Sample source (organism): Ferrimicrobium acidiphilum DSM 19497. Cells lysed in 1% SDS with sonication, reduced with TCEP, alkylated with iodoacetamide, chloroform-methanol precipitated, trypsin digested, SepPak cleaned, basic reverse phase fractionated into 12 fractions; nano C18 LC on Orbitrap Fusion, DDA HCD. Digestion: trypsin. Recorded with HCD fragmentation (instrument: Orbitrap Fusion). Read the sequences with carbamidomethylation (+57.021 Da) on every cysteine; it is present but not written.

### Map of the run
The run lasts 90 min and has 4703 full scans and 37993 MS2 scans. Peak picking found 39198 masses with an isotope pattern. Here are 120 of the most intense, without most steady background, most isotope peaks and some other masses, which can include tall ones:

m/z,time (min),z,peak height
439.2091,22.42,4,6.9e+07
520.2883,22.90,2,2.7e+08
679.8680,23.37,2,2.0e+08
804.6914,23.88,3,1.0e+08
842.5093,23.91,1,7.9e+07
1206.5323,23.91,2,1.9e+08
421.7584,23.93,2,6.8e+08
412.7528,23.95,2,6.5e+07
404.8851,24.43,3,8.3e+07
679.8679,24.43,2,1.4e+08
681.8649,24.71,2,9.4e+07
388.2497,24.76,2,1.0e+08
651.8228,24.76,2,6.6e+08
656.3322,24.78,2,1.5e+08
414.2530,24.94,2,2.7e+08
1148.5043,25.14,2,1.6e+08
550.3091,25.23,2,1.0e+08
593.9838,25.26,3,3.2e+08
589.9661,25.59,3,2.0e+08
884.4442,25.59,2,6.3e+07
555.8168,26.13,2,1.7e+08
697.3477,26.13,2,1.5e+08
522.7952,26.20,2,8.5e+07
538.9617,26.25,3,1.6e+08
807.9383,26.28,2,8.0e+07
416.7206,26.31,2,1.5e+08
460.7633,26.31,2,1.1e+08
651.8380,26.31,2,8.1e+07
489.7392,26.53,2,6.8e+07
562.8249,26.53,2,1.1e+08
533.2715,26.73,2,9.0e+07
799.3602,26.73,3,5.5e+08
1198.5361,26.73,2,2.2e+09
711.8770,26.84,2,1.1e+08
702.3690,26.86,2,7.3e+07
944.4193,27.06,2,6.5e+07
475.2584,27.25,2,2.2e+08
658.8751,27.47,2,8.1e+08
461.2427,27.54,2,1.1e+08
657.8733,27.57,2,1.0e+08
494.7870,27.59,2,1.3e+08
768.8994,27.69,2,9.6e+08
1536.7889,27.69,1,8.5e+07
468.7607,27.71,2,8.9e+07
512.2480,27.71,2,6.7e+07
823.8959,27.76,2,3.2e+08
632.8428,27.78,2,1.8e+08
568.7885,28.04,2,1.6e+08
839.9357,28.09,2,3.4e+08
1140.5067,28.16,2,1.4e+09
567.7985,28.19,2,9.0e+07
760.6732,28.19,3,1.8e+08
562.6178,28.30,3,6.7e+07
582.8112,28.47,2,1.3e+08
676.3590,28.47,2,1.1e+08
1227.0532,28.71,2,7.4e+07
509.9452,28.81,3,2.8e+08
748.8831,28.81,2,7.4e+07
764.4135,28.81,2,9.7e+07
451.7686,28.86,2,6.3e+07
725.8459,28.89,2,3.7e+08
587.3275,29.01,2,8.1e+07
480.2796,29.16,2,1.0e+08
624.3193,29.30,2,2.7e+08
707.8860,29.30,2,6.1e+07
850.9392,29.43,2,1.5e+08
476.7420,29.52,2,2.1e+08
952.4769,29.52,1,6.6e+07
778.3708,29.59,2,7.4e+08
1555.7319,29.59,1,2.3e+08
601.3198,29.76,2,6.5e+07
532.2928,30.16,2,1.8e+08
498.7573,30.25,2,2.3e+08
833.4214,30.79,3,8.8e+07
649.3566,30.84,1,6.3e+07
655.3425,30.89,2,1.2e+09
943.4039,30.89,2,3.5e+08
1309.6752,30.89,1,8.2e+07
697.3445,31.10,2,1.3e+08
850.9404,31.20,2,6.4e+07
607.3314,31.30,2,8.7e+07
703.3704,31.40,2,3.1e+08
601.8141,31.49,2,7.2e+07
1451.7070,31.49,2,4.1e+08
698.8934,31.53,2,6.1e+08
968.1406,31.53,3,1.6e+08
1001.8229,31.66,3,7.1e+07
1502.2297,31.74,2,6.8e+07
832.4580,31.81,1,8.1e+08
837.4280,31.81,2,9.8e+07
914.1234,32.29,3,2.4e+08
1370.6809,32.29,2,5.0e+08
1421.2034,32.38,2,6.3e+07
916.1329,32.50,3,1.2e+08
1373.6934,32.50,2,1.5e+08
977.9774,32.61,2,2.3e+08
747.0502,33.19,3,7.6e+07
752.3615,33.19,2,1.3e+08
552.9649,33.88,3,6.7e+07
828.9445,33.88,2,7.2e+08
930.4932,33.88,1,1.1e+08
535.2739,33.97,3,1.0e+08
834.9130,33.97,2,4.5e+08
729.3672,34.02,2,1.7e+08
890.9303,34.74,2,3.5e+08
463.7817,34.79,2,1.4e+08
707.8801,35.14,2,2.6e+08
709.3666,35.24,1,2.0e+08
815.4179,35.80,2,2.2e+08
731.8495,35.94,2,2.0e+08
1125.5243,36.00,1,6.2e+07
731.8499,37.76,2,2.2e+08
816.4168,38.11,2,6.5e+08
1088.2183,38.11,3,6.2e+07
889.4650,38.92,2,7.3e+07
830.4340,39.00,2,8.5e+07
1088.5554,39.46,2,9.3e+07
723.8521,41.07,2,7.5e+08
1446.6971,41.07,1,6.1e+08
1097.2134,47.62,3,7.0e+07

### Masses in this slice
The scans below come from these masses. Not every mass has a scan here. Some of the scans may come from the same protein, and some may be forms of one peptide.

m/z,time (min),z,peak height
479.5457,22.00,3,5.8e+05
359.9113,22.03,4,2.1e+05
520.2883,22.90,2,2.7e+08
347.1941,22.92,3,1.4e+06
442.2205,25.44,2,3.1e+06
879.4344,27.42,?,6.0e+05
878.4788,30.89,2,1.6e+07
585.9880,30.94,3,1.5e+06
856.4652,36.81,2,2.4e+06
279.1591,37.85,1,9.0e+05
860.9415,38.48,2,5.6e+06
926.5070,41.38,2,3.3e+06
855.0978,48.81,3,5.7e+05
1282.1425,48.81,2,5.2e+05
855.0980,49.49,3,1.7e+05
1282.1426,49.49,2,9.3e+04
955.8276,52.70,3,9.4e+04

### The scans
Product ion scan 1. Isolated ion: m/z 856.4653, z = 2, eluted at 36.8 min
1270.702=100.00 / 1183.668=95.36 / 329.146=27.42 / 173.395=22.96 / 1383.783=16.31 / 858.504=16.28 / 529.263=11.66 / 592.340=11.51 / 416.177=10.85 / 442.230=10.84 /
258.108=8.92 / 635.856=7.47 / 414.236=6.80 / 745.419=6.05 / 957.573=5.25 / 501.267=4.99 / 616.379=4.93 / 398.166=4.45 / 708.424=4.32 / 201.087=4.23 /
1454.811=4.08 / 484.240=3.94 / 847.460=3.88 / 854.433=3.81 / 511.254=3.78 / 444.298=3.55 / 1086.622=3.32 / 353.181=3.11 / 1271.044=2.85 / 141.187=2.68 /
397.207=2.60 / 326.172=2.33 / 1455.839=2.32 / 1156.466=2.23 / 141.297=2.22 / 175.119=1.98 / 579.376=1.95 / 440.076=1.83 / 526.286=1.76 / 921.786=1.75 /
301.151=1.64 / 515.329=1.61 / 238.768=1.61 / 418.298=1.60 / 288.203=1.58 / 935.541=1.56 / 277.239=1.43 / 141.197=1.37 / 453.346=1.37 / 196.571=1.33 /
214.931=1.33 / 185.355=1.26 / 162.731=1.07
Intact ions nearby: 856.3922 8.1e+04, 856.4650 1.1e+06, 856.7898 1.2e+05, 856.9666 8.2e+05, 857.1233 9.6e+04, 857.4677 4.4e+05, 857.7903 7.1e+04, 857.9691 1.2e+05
Potential peptides:
1. GAQ(+0.98)AISPEVLETAGVIR 0.95
What each peak is:
m/z 175.119: y1+
m/z 201.087: internal AQ(+0.98)
m/z 258.108: b3+
m/z 288.203: y2+
m/z 301.151: a4+
m/z 326.172: internal PEV
m/z 329.146: b4+
m/z 414.236: a5+
m/z 442.230: b5+
m/z 444.298: y4+
m/z 501.267: a6+
m/z 511.254: b6-H2O+
m/z 515.329: y5+
m/z 529.263: b6+
m/z 592.340: y11++
m/z 616.379: y6+
m/z 635.856: y12++
m/z 745.419: y7+
m/z 847.460: prec-H2O++
m/z 854.433: b9+
m/z 858.504: y8+
m/z 957.573: y9+
m/z 1086.622: y10+
m/z 1183.668: y11+
m/z 1270.702: y12+
m/z 1383.783: y13+
m/z 1454.811: y14+

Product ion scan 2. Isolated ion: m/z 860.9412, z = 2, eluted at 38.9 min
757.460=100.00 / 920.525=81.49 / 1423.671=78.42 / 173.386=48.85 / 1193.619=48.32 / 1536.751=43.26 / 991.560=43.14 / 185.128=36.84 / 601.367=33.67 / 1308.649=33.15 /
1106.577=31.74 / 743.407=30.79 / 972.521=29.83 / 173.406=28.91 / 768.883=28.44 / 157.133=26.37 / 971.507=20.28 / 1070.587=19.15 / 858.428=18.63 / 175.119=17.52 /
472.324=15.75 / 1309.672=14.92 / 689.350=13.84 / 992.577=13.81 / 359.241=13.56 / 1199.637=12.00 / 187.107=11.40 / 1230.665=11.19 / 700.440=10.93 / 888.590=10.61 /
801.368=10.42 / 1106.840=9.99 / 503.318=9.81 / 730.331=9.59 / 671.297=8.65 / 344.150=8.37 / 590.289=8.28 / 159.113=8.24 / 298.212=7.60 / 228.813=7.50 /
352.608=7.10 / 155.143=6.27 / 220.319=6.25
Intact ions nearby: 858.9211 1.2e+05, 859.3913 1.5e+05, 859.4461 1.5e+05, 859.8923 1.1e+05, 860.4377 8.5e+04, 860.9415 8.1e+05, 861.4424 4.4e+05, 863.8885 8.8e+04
Potential peptides:
1. AILDDSDAYGVEIALR 0.99
What each peak is:
m/z 157.133: a2+
m/z 175.119: y1+
m/z 185.128: b2+
m/z 298.212: b3+
m/z 359.241: y3+
m/z 472.324: y4+
m/z 601.367: y5+
m/z 700.440: y6+
m/z 730.331: b7+
m/z 757.460: y7+
m/z 768.883: y14++
m/z 801.368: b8+
m/z 920.525: y8+
m/z 991.560: y9+
m/z 1106.577: y10+
m/z 1193.619: y11+
m/z 1308.649: y12+
m/z 1423.671: y13+
m/z 1536.751: y14+

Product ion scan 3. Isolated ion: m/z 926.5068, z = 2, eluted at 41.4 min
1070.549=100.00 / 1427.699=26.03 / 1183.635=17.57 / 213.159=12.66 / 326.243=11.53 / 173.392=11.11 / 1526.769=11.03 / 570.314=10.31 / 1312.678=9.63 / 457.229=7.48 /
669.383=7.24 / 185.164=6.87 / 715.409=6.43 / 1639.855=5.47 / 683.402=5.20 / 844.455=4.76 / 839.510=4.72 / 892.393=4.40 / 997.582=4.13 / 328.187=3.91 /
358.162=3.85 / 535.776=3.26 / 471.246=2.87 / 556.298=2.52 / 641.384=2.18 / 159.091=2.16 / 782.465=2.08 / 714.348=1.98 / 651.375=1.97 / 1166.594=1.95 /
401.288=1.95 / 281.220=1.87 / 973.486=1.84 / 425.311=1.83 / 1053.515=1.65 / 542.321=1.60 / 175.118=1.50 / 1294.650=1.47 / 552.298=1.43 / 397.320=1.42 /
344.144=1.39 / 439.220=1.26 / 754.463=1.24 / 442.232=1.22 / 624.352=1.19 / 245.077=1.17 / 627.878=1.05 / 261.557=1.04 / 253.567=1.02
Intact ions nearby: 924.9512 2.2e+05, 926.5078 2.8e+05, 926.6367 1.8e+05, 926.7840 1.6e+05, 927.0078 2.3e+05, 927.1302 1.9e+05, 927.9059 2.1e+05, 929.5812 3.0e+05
Potential peptides:
1. LVLVDELPEEGQELLR 0.99
What each peak is:
m/z 175.118: y1+
m/z 185.164: a2+
m/z 213.159: b2+
m/z 245.077: internal DE
m/z 326.243: b3+
m/z 328.187: internal LVD
m/z 344.144: internal VDE
m/z 358.162: internal DEL
m/z 397.320: a4+
m/z 401.288: y3+
m/z 425.311: b4+
m/z 457.229: internal LVDE
m/z 535.776: y9++
m/z 641.384: a6+
m/z 651.375: b6-H2O+
m/z 669.383: b6+
m/z 714.348: y12++
m/z 715.409: y6+
m/z 782.465: b7+
m/z 844.455: y7+
m/z 973.486: y8+
m/z 1053.515: y9-NH3+
m/z 1070.549: y9+
m/z 1166.594: y10-NH3+
m/z 1183.635: y10+
m/z 1294.650: y11-H2O+
m/z 1312.678: y11+
m/z 1427.699: y12+
m/z 1526.769: y13+
m/z 1639.855: y14+

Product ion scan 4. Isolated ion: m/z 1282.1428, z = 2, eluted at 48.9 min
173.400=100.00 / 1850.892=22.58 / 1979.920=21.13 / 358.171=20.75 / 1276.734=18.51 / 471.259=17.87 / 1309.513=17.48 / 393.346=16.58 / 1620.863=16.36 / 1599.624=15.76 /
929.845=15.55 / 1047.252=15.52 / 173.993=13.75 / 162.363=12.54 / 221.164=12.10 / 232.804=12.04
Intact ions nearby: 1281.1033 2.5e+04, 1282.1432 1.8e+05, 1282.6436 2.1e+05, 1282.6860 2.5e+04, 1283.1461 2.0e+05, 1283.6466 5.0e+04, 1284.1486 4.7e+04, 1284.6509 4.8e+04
Potential peptides:
1. TAGQIIEDDGSAEAEIINYLAQ(+0.98)IK 0.45
2. TAGQIIEDDGSAEAEIIN(+0.98)YLAQIK 0.35
Positional isomers that this scan does not fully resolve.
What each peak is, taking the likeliest candidate:
m/z 358.171: b4+
m/z 471.259: b5+
m/z 1276.734: y11+
m/z 1620.863: y15+
m/z 1850.892: y17+
m/z 1979.920: y18+

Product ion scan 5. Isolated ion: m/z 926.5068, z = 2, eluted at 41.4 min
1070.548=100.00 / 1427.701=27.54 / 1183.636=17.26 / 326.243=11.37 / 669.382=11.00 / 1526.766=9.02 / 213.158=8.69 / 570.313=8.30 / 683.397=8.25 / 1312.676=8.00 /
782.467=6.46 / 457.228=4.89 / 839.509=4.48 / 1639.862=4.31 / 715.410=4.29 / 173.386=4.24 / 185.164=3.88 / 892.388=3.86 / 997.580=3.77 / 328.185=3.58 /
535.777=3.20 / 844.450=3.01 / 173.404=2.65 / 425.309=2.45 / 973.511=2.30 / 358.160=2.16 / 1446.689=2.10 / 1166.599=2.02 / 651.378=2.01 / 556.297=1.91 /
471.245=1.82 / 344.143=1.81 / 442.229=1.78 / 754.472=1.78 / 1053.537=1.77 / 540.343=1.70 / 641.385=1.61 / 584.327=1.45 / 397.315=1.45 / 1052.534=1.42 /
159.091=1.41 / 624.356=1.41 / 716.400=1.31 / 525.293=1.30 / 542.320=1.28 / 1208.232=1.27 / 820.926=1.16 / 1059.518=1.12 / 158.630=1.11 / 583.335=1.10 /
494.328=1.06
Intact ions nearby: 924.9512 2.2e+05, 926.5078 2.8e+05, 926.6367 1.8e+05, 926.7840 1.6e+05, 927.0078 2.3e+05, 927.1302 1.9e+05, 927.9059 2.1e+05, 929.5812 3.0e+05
Same precursor as scan 3 and at about the same time. Shared peaks include scan 3's y7+, y9+, y9++, y10+, y11+, y12+, y13+ and y14+.
Potential peptides:
1. LVLVDELPEEGQELLR 0.99
What each peak is:
m/z 185.164: a2+
m/z 213.158: b2+
m/z 326.243: b3+
m/z 328.185: internal LVD
m/z 344.143: internal VDE
m/z 358.160: internal DEL
m/z 397.315: a4+
m/z 425.309: b4+
m/z 457.228: internal LVDE
m/z 535.777: y9++
m/z 540.343: b5+
m/z 641.385: a6+
m/z 651.378: b6-H2O+
m/z 669.382: b6+
m/z 715.410: y6+
m/z 754.472: a7+
m/z 782.467: b7+
m/z 844.450: y7+
m/z 973.511: y8+
m/z 1052.534: y9-H2O+
m/z 1053.537: y9-NH3+
m/z 1070.548: y9+
m/z 1166.599: y10-NH3+
m/z 1183.636: y10+
m/z 1312.676: y11+
m/z 1427.701: y12+
m/z 1526.766: y13+
m/z 1639.862: y14+

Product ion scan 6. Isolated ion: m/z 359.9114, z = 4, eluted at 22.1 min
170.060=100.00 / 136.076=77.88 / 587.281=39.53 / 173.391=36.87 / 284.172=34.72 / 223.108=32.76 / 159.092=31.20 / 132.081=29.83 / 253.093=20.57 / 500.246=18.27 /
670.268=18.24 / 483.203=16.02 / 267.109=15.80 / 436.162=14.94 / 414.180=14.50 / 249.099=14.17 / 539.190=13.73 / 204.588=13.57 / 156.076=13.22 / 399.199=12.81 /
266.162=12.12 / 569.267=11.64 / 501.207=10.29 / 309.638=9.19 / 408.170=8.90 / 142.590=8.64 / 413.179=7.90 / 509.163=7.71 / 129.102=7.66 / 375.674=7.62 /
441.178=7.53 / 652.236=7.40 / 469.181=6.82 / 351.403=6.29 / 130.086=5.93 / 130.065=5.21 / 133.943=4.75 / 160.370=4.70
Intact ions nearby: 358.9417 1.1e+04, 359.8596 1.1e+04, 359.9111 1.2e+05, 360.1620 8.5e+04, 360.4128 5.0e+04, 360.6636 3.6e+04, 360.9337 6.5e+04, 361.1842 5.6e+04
Potential peptides:
1. WEHFSYSTDHK 0.99
What each peak is:
m/z 129.102: y1-H2O+
m/z 130.086: y1-NH3+
m/z 136.076: Imm-Y
m/z 142.590: y2++
m/z 159.092: Imm-W
m/z 266.162: y2-H2O+
m/z 284.172: y2+
m/z 375.674: y6++
m/z 399.199: y3+
m/z 414.180: internal EHF
m/z 500.246: y4+
m/z 501.207: internal EHFS
m/z 569.267: y5-H2O+
m/z 587.281: y5+

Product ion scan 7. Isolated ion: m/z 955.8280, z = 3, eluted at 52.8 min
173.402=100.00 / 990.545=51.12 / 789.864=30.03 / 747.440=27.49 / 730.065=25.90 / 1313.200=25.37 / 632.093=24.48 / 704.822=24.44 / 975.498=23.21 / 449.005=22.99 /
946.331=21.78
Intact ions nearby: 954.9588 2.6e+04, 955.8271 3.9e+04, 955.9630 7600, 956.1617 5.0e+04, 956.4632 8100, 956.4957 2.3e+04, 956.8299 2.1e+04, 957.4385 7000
Potential peptides:
1. TESTDGYTGTVPAQVAALLGWPALTFAK 0.60
What each peak is:
m/z 747.440: y7+
m/z 990.545: y9+

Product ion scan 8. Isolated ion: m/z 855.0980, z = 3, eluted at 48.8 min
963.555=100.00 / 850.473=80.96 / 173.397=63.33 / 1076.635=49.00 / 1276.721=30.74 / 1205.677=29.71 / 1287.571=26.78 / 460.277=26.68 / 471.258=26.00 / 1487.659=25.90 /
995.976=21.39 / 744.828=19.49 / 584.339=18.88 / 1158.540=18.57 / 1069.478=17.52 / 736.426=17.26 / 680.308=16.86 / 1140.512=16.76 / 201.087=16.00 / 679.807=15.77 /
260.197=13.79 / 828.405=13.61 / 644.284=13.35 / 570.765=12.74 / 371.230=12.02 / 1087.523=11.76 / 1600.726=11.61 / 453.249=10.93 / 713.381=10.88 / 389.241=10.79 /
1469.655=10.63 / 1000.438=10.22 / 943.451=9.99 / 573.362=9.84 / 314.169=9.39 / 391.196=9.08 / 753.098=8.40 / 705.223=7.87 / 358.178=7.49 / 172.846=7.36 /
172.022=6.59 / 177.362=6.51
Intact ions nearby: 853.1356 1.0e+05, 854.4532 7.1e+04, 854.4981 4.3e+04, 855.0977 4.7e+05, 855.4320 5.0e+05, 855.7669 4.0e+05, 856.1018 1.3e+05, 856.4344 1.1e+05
Potential peptides:
1. TAGQIIEDDGSAEAEIINYLAQ(+0.98)IK 0.99
What each peak is:
m/z 201.087: internal AE
m/z 260.197: y2+
m/z 314.169: internal AEI
m/z 358.178: b4+
m/z 371.230: y3-H2O+
m/z 389.241: y3+
m/z 391.196: internal INY
m/z 453.249: b5-H2O+
m/z 460.277: y4+
m/z 471.258: b5+
m/z 573.362: y5+
m/z 584.339: b6+
m/z 713.381: b7+
m/z 736.426: y6+
m/z 828.405: b8+
m/z 850.473: y7+
m/z 943.451: b9+
m/z 963.555: y8+
m/z 1069.478: b11-H2O+
m/z 1076.635: y9+
m/z 1140.512: b12-H2O+
m/z 1158.540: b12+
m/z 1205.677: y10+
m/z 1276.721: y11+
m/z 1287.571: b13+
m/z 1469.655: b15-H2O+
m/z 1487.659: b15+
m/z 1600.726: b16+

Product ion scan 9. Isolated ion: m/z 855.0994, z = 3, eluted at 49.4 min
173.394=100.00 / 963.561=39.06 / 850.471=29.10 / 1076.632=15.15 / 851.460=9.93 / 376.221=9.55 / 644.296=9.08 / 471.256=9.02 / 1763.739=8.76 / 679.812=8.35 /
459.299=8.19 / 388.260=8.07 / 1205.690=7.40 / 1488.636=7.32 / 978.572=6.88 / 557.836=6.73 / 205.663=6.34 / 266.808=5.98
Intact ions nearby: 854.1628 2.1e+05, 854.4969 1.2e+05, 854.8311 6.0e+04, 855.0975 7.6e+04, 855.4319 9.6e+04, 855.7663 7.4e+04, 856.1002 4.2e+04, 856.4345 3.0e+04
Same precursor as scan 8. A modification may sit on another residue here, which would move the fragments between the two sites. The peaks in common include scan 8's b5+, y7+, y8+, y9+ and y10+.
Potential peptides:
1. TAGQIIEDDGSAEAEIIN(+0.98)YLAQIK 0.85
What each peak is:
m/z 388.260: y3+
m/z 459.299: y4+
m/z 471.256: b5+
m/z 850.471: y7+
m/z 963.561: y8+
m/z 1076.632: y9+
m/z 1205.690: y10+

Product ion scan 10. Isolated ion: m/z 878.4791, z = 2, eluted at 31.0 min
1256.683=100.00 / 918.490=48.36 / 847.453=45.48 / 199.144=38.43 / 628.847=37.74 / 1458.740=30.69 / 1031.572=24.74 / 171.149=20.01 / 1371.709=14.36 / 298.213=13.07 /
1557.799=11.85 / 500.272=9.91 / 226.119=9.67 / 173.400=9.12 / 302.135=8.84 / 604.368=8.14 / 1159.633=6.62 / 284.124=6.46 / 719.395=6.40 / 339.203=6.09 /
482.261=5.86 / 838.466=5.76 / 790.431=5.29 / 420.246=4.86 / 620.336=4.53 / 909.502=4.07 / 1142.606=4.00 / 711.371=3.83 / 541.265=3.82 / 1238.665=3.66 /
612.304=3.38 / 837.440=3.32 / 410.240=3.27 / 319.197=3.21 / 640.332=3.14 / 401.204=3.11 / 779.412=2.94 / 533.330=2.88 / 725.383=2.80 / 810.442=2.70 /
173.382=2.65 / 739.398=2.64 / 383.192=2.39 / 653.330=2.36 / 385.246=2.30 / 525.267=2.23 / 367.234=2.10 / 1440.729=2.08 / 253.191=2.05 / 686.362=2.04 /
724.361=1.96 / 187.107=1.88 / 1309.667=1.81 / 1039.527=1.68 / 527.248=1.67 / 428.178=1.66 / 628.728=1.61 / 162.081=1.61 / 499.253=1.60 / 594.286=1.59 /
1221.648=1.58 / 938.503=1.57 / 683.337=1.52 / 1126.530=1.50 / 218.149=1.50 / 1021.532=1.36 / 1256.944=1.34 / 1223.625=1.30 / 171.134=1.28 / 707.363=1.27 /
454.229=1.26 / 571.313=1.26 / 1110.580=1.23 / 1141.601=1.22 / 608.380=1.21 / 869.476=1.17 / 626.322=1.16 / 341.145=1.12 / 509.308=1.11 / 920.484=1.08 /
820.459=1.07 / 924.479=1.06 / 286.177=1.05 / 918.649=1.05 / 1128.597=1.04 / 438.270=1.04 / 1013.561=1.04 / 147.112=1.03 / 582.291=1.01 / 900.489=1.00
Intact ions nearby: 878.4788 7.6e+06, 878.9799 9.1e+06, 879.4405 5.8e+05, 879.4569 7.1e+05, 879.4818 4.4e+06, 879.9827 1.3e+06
Potential peptides:
1. VVVSDPQLAGADALTTAK 0.99
What each peak is:
m/z 147.112: y1+
m/z 171.149: a2+
m/z 187.107: internal VS
m/z 199.144: b2+
m/z 218.149: y2+
m/z 226.119: internal PQ
m/z 284.124: internal VSD-H2O
m/z 286.177: internal VVS
m/z 298.213: b3+
m/z 302.135: internal VSD
m/z 319.197: y3+
m/z 339.203: internal PQL
m/z 341.145: internal DPQ
m/z 367.234: b4-H2O+
m/z 385.246: b4+
m/z 401.204: internal VVSD
m/z 410.240: internal PQLA
m/z 420.246: y4+
m/z 428.178: internal SDPQ
m/z 454.229: internal DPQL
m/z 482.261: b5-H2O+
m/z 500.272: b5+
m/z 533.330: y5+
m/z 571.313: y12-H2O++
m/z 604.368: y6+
m/z 620.336: y13-NH3++
m/z 628.847: y13++
m/z 686.362: y14++
m/z 719.395: y7+
m/z 725.383: b7+
m/z 779.412: y16++
m/z 790.431: y8+
m/z 820.459: b8-H2O+
m/z 838.466: b8+
m/z 847.453: y9+
m/z 869.476: prec-H2O++
m/z 909.502: b9+
m/z 918.490: y10+
m/z 1013.561: y11-H2O+
m/z 1031.572: y11+
m/z 1142.606: y12-NH3+
m/z 1159.633: y12+
m/z 1223.625: b13+
m/z 1238.665: y13-H2O+
m/z 1256.683: y13+
m/z 1371.709: y14+
m/z 1440.729: y15-H2O+
m/z 1458.740: y15+
m/z 1557.799: y16+

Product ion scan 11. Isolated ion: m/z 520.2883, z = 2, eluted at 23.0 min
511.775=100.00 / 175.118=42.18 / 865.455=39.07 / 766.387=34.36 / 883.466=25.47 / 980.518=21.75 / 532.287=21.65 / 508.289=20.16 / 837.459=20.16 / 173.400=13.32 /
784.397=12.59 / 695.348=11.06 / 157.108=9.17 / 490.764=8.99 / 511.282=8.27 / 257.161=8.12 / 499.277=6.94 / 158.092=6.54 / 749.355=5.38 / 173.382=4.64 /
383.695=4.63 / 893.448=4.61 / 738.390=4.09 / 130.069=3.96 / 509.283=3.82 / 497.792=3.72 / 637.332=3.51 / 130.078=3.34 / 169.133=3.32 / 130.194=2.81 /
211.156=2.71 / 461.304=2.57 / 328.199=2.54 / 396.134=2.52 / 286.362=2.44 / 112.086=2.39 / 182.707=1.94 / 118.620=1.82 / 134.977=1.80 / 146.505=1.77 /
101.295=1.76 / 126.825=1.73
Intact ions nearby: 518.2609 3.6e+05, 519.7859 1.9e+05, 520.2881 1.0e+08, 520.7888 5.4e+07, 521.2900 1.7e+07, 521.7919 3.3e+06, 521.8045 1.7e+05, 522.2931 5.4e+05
Potential peptides:
1. RVFEYAVR 0.99
What each peak is:
m/z 112.086: Imm-R-NH3
m/z 157.108: y1-H2O+
m/z 158.092: y1-NH3+
m/z 175.118: y1+
m/z 257.161: y2-NH3+
m/z 328.199: y3-NH3+
m/z 383.695: b6++
m/z 508.289: y4+
m/z 511.282: prec-H2O++
m/z 511.775: prec-NH3++
m/z 532.287: b4+
m/z 637.332: y5+
m/z 695.348: b5+
m/z 738.390: a6+
m/z 749.355: b6-NH3+
m/z 766.387: b6+
m/z 784.397: y6+
m/z 837.459: a7+
m/z 865.455: b7+
m/z 883.466: y7+

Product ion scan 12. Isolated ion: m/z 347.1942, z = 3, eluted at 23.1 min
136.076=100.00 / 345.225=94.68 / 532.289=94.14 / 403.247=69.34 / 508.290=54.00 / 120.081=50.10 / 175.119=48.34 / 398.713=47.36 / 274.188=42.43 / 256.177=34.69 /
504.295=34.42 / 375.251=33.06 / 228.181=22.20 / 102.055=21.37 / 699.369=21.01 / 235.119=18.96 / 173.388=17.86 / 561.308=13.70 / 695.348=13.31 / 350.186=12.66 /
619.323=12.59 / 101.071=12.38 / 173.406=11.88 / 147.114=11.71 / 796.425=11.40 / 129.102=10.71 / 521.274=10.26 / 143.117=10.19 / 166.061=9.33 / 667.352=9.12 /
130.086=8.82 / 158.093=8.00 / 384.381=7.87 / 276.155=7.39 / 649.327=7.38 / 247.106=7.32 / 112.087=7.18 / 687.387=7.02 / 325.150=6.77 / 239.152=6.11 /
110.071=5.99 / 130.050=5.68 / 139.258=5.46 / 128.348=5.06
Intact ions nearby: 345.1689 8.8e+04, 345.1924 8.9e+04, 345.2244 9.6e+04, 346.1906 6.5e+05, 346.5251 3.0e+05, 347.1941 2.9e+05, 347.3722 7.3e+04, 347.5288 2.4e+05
Same neutral mass as scan 11, in a different charge state and at about the same time. The peaks in common include that scan's b4+, b5+, y1+ and y4+.
Potential peptides:
1. RVFEYAVR 0.99
What each peak is:
m/z 102.055: Imm-E
m/z 112.087: Imm-R-NH3
m/z 120.081: b2-NH3++
m/z 136.076: Imm-Y
m/z 158.093: y1-NH3+
m/z 175.119: y1+
m/z 228.181: a2+
m/z 239.152: b2-NH3+
m/z 256.177: b2+
m/z 274.188: y2+
m/z 345.225: y3+
m/z 375.251: a3+
m/z 403.247: b3+
m/z 504.295: a4+
m/z 508.290: y4+
m/z 532.289: b4+
m/z 619.323: y5-H2O+
m/z 695.348: b5+

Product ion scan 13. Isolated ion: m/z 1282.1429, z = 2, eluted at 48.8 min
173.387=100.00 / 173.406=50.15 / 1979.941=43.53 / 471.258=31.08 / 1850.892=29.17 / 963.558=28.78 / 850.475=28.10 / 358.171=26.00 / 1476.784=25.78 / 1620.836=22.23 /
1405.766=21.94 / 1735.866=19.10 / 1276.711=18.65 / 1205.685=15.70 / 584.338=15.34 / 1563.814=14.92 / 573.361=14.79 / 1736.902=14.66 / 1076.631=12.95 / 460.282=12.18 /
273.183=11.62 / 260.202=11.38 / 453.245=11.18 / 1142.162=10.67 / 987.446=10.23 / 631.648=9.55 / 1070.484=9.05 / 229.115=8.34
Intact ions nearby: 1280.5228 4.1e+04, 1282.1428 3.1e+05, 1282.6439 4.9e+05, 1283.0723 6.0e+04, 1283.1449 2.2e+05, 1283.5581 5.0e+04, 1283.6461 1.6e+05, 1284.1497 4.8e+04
The same neutral mass as scan 8, at another charge and at about the same time. Shared peaks include that scan's b6+, y4+, y5+, y7+, y8+, y9+, y10+ and y11+.
Potential peptides:
1. TAGQIIEDDGSAEAEIINYLAQ(+0.98)IK 0.95
What each peak is:
m/z 358.171: b4+
m/z 453.245: b5-H2O+
m/z 460.282: y4+
m/z 471.258: b5+
m/z 573.361: y5+
m/z 584.338: b6+
m/z 850.475: y7+
m/z 963.558: y8+
m/z 1070.484: b11-NH3+
m/z 1076.631: y9+
m/z 1205.685: y10+
m/z 1276.711: y11+
m/z 1405.766: y12+
m/z 1476.784: y13+
m/z 1563.814: y14+
m/z 1620.836: y15+
m/z 1735.866: y16+
m/z 1850.892: y17+
m/z 1979.941: y18+

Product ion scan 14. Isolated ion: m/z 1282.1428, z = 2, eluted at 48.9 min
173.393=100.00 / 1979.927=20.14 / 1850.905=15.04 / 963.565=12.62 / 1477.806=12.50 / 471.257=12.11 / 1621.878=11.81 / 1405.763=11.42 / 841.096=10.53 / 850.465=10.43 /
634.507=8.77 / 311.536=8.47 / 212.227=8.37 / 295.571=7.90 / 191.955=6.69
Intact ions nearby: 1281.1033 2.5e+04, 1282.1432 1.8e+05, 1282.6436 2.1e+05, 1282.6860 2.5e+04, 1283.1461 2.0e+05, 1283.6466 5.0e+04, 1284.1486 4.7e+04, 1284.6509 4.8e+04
Potential peptides:
1. TAGQIIEDDGSAEAEIINYLAQ(+0.98)IK 0.45
2. TAGQIIEDDGSAEAEIIN(+0.98)YLAQIK 0.40
Positional isomers that this scan does not fully resolve.
What each peak is, taking the likeliest candidate:
m/z 471.257: b5+
m/z 850.465: y7+
m/z 963.565: y8+
m/z 1405.763: y12+
m/z 1850.905: y17+
m/z 1979.927: y18+

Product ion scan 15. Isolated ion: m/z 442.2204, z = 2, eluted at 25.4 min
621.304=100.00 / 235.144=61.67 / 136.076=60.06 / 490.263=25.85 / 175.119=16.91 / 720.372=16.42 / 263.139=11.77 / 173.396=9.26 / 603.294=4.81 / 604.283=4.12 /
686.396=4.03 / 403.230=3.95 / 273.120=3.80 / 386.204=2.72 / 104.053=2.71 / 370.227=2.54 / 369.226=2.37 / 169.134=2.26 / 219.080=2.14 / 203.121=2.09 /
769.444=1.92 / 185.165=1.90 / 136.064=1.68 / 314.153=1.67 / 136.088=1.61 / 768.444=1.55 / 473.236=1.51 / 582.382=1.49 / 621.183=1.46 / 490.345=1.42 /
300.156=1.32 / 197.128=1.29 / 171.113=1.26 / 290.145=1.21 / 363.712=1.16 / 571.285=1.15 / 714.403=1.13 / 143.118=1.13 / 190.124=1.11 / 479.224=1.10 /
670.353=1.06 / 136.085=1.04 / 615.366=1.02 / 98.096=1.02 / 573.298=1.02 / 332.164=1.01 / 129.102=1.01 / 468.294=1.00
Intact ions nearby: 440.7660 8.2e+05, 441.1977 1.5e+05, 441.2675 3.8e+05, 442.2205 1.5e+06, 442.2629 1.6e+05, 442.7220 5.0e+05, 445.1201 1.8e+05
Potential peptides:
1. YVMSLDR 0.99
What each peak is:
m/z 104.053: Imm-M
m/z 136.076: Imm-Y
m/z 175.119: y1+
m/z 219.080: internal MS
m/z 235.144: a2+
m/z 263.139: b2+
m/z 273.120: y2-NH3+
m/z 290.145: y2+
m/z 314.153: internal MSL-H2O
m/z 332.164: internal MSL
m/z 386.204: y3-NH3+
m/z 403.230: y3+
m/z 473.236: y4-NH3+
m/z 490.263: y4+
m/z 603.294: y5-H2O+
m/z 621.304: y5+
m/z 720.372: y6+

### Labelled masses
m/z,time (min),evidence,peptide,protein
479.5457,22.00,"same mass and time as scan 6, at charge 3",WEHFSYSTDHK,ctaD2
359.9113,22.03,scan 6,WEHFSYSTDHK,ctaD2
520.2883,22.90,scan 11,RVFEYAVR,ctaD2
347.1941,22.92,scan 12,RVFEYAVR,ctaD2
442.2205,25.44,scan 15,YVMSLDR,ctaD2
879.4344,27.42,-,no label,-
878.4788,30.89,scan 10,VVVSDPQLAGADALTTAK,etfB2
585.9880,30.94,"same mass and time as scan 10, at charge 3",VVVSDPQLAGADALTTAK,etfB2
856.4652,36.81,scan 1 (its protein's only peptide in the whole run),GAQ(+0.98)AISPEVLETAGVIR,rplO (rests on one peptide)
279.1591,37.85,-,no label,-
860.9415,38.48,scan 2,AILDDSDAYGVEIALR,etfB2
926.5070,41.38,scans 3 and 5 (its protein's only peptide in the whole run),LVLVDELPEEGQELLR,Uncharacterized protein (A0A0D8FXC3) (rests on one peptide)
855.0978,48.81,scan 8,TAGQIIEDDGSAEAEIINYLAQ(+0.98)IK,etfB2
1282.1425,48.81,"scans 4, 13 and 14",TAGQIIEDDGSAEAEIINYLAQ(+0.98)IK,etfB2
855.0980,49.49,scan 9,TAGQIIEDDGSAEAEIIN(+0.98)YLAQIK,etfB2
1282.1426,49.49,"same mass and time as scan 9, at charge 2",TAGQIIEDDGSAEAEIIN(+0.98)YLAQIK,etfB2
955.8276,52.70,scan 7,TESTDGYTGTVPAQVAALLGWPALTFAK (uncertain),"etfB2, if the peptide is right"

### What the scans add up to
- Scans 2, 8, 9, 10, 13 and 14: 3 peptides of Electron transfer flavoprotein subunit beta (etfB2, A0A0D8FTU7). These scans cover residues 32-47, 83-100 and 228-251 of its 253 residues. Scans 4 and 7 may belong here too.
- Scans 6, 11, 12 and 15: 3 peptides of Cytochrome c oxidase subunit 1 (ctaD2, A0A0D8FS82). These scans cover residues 113-123, 312-318 and 543-550 of its 649 residues.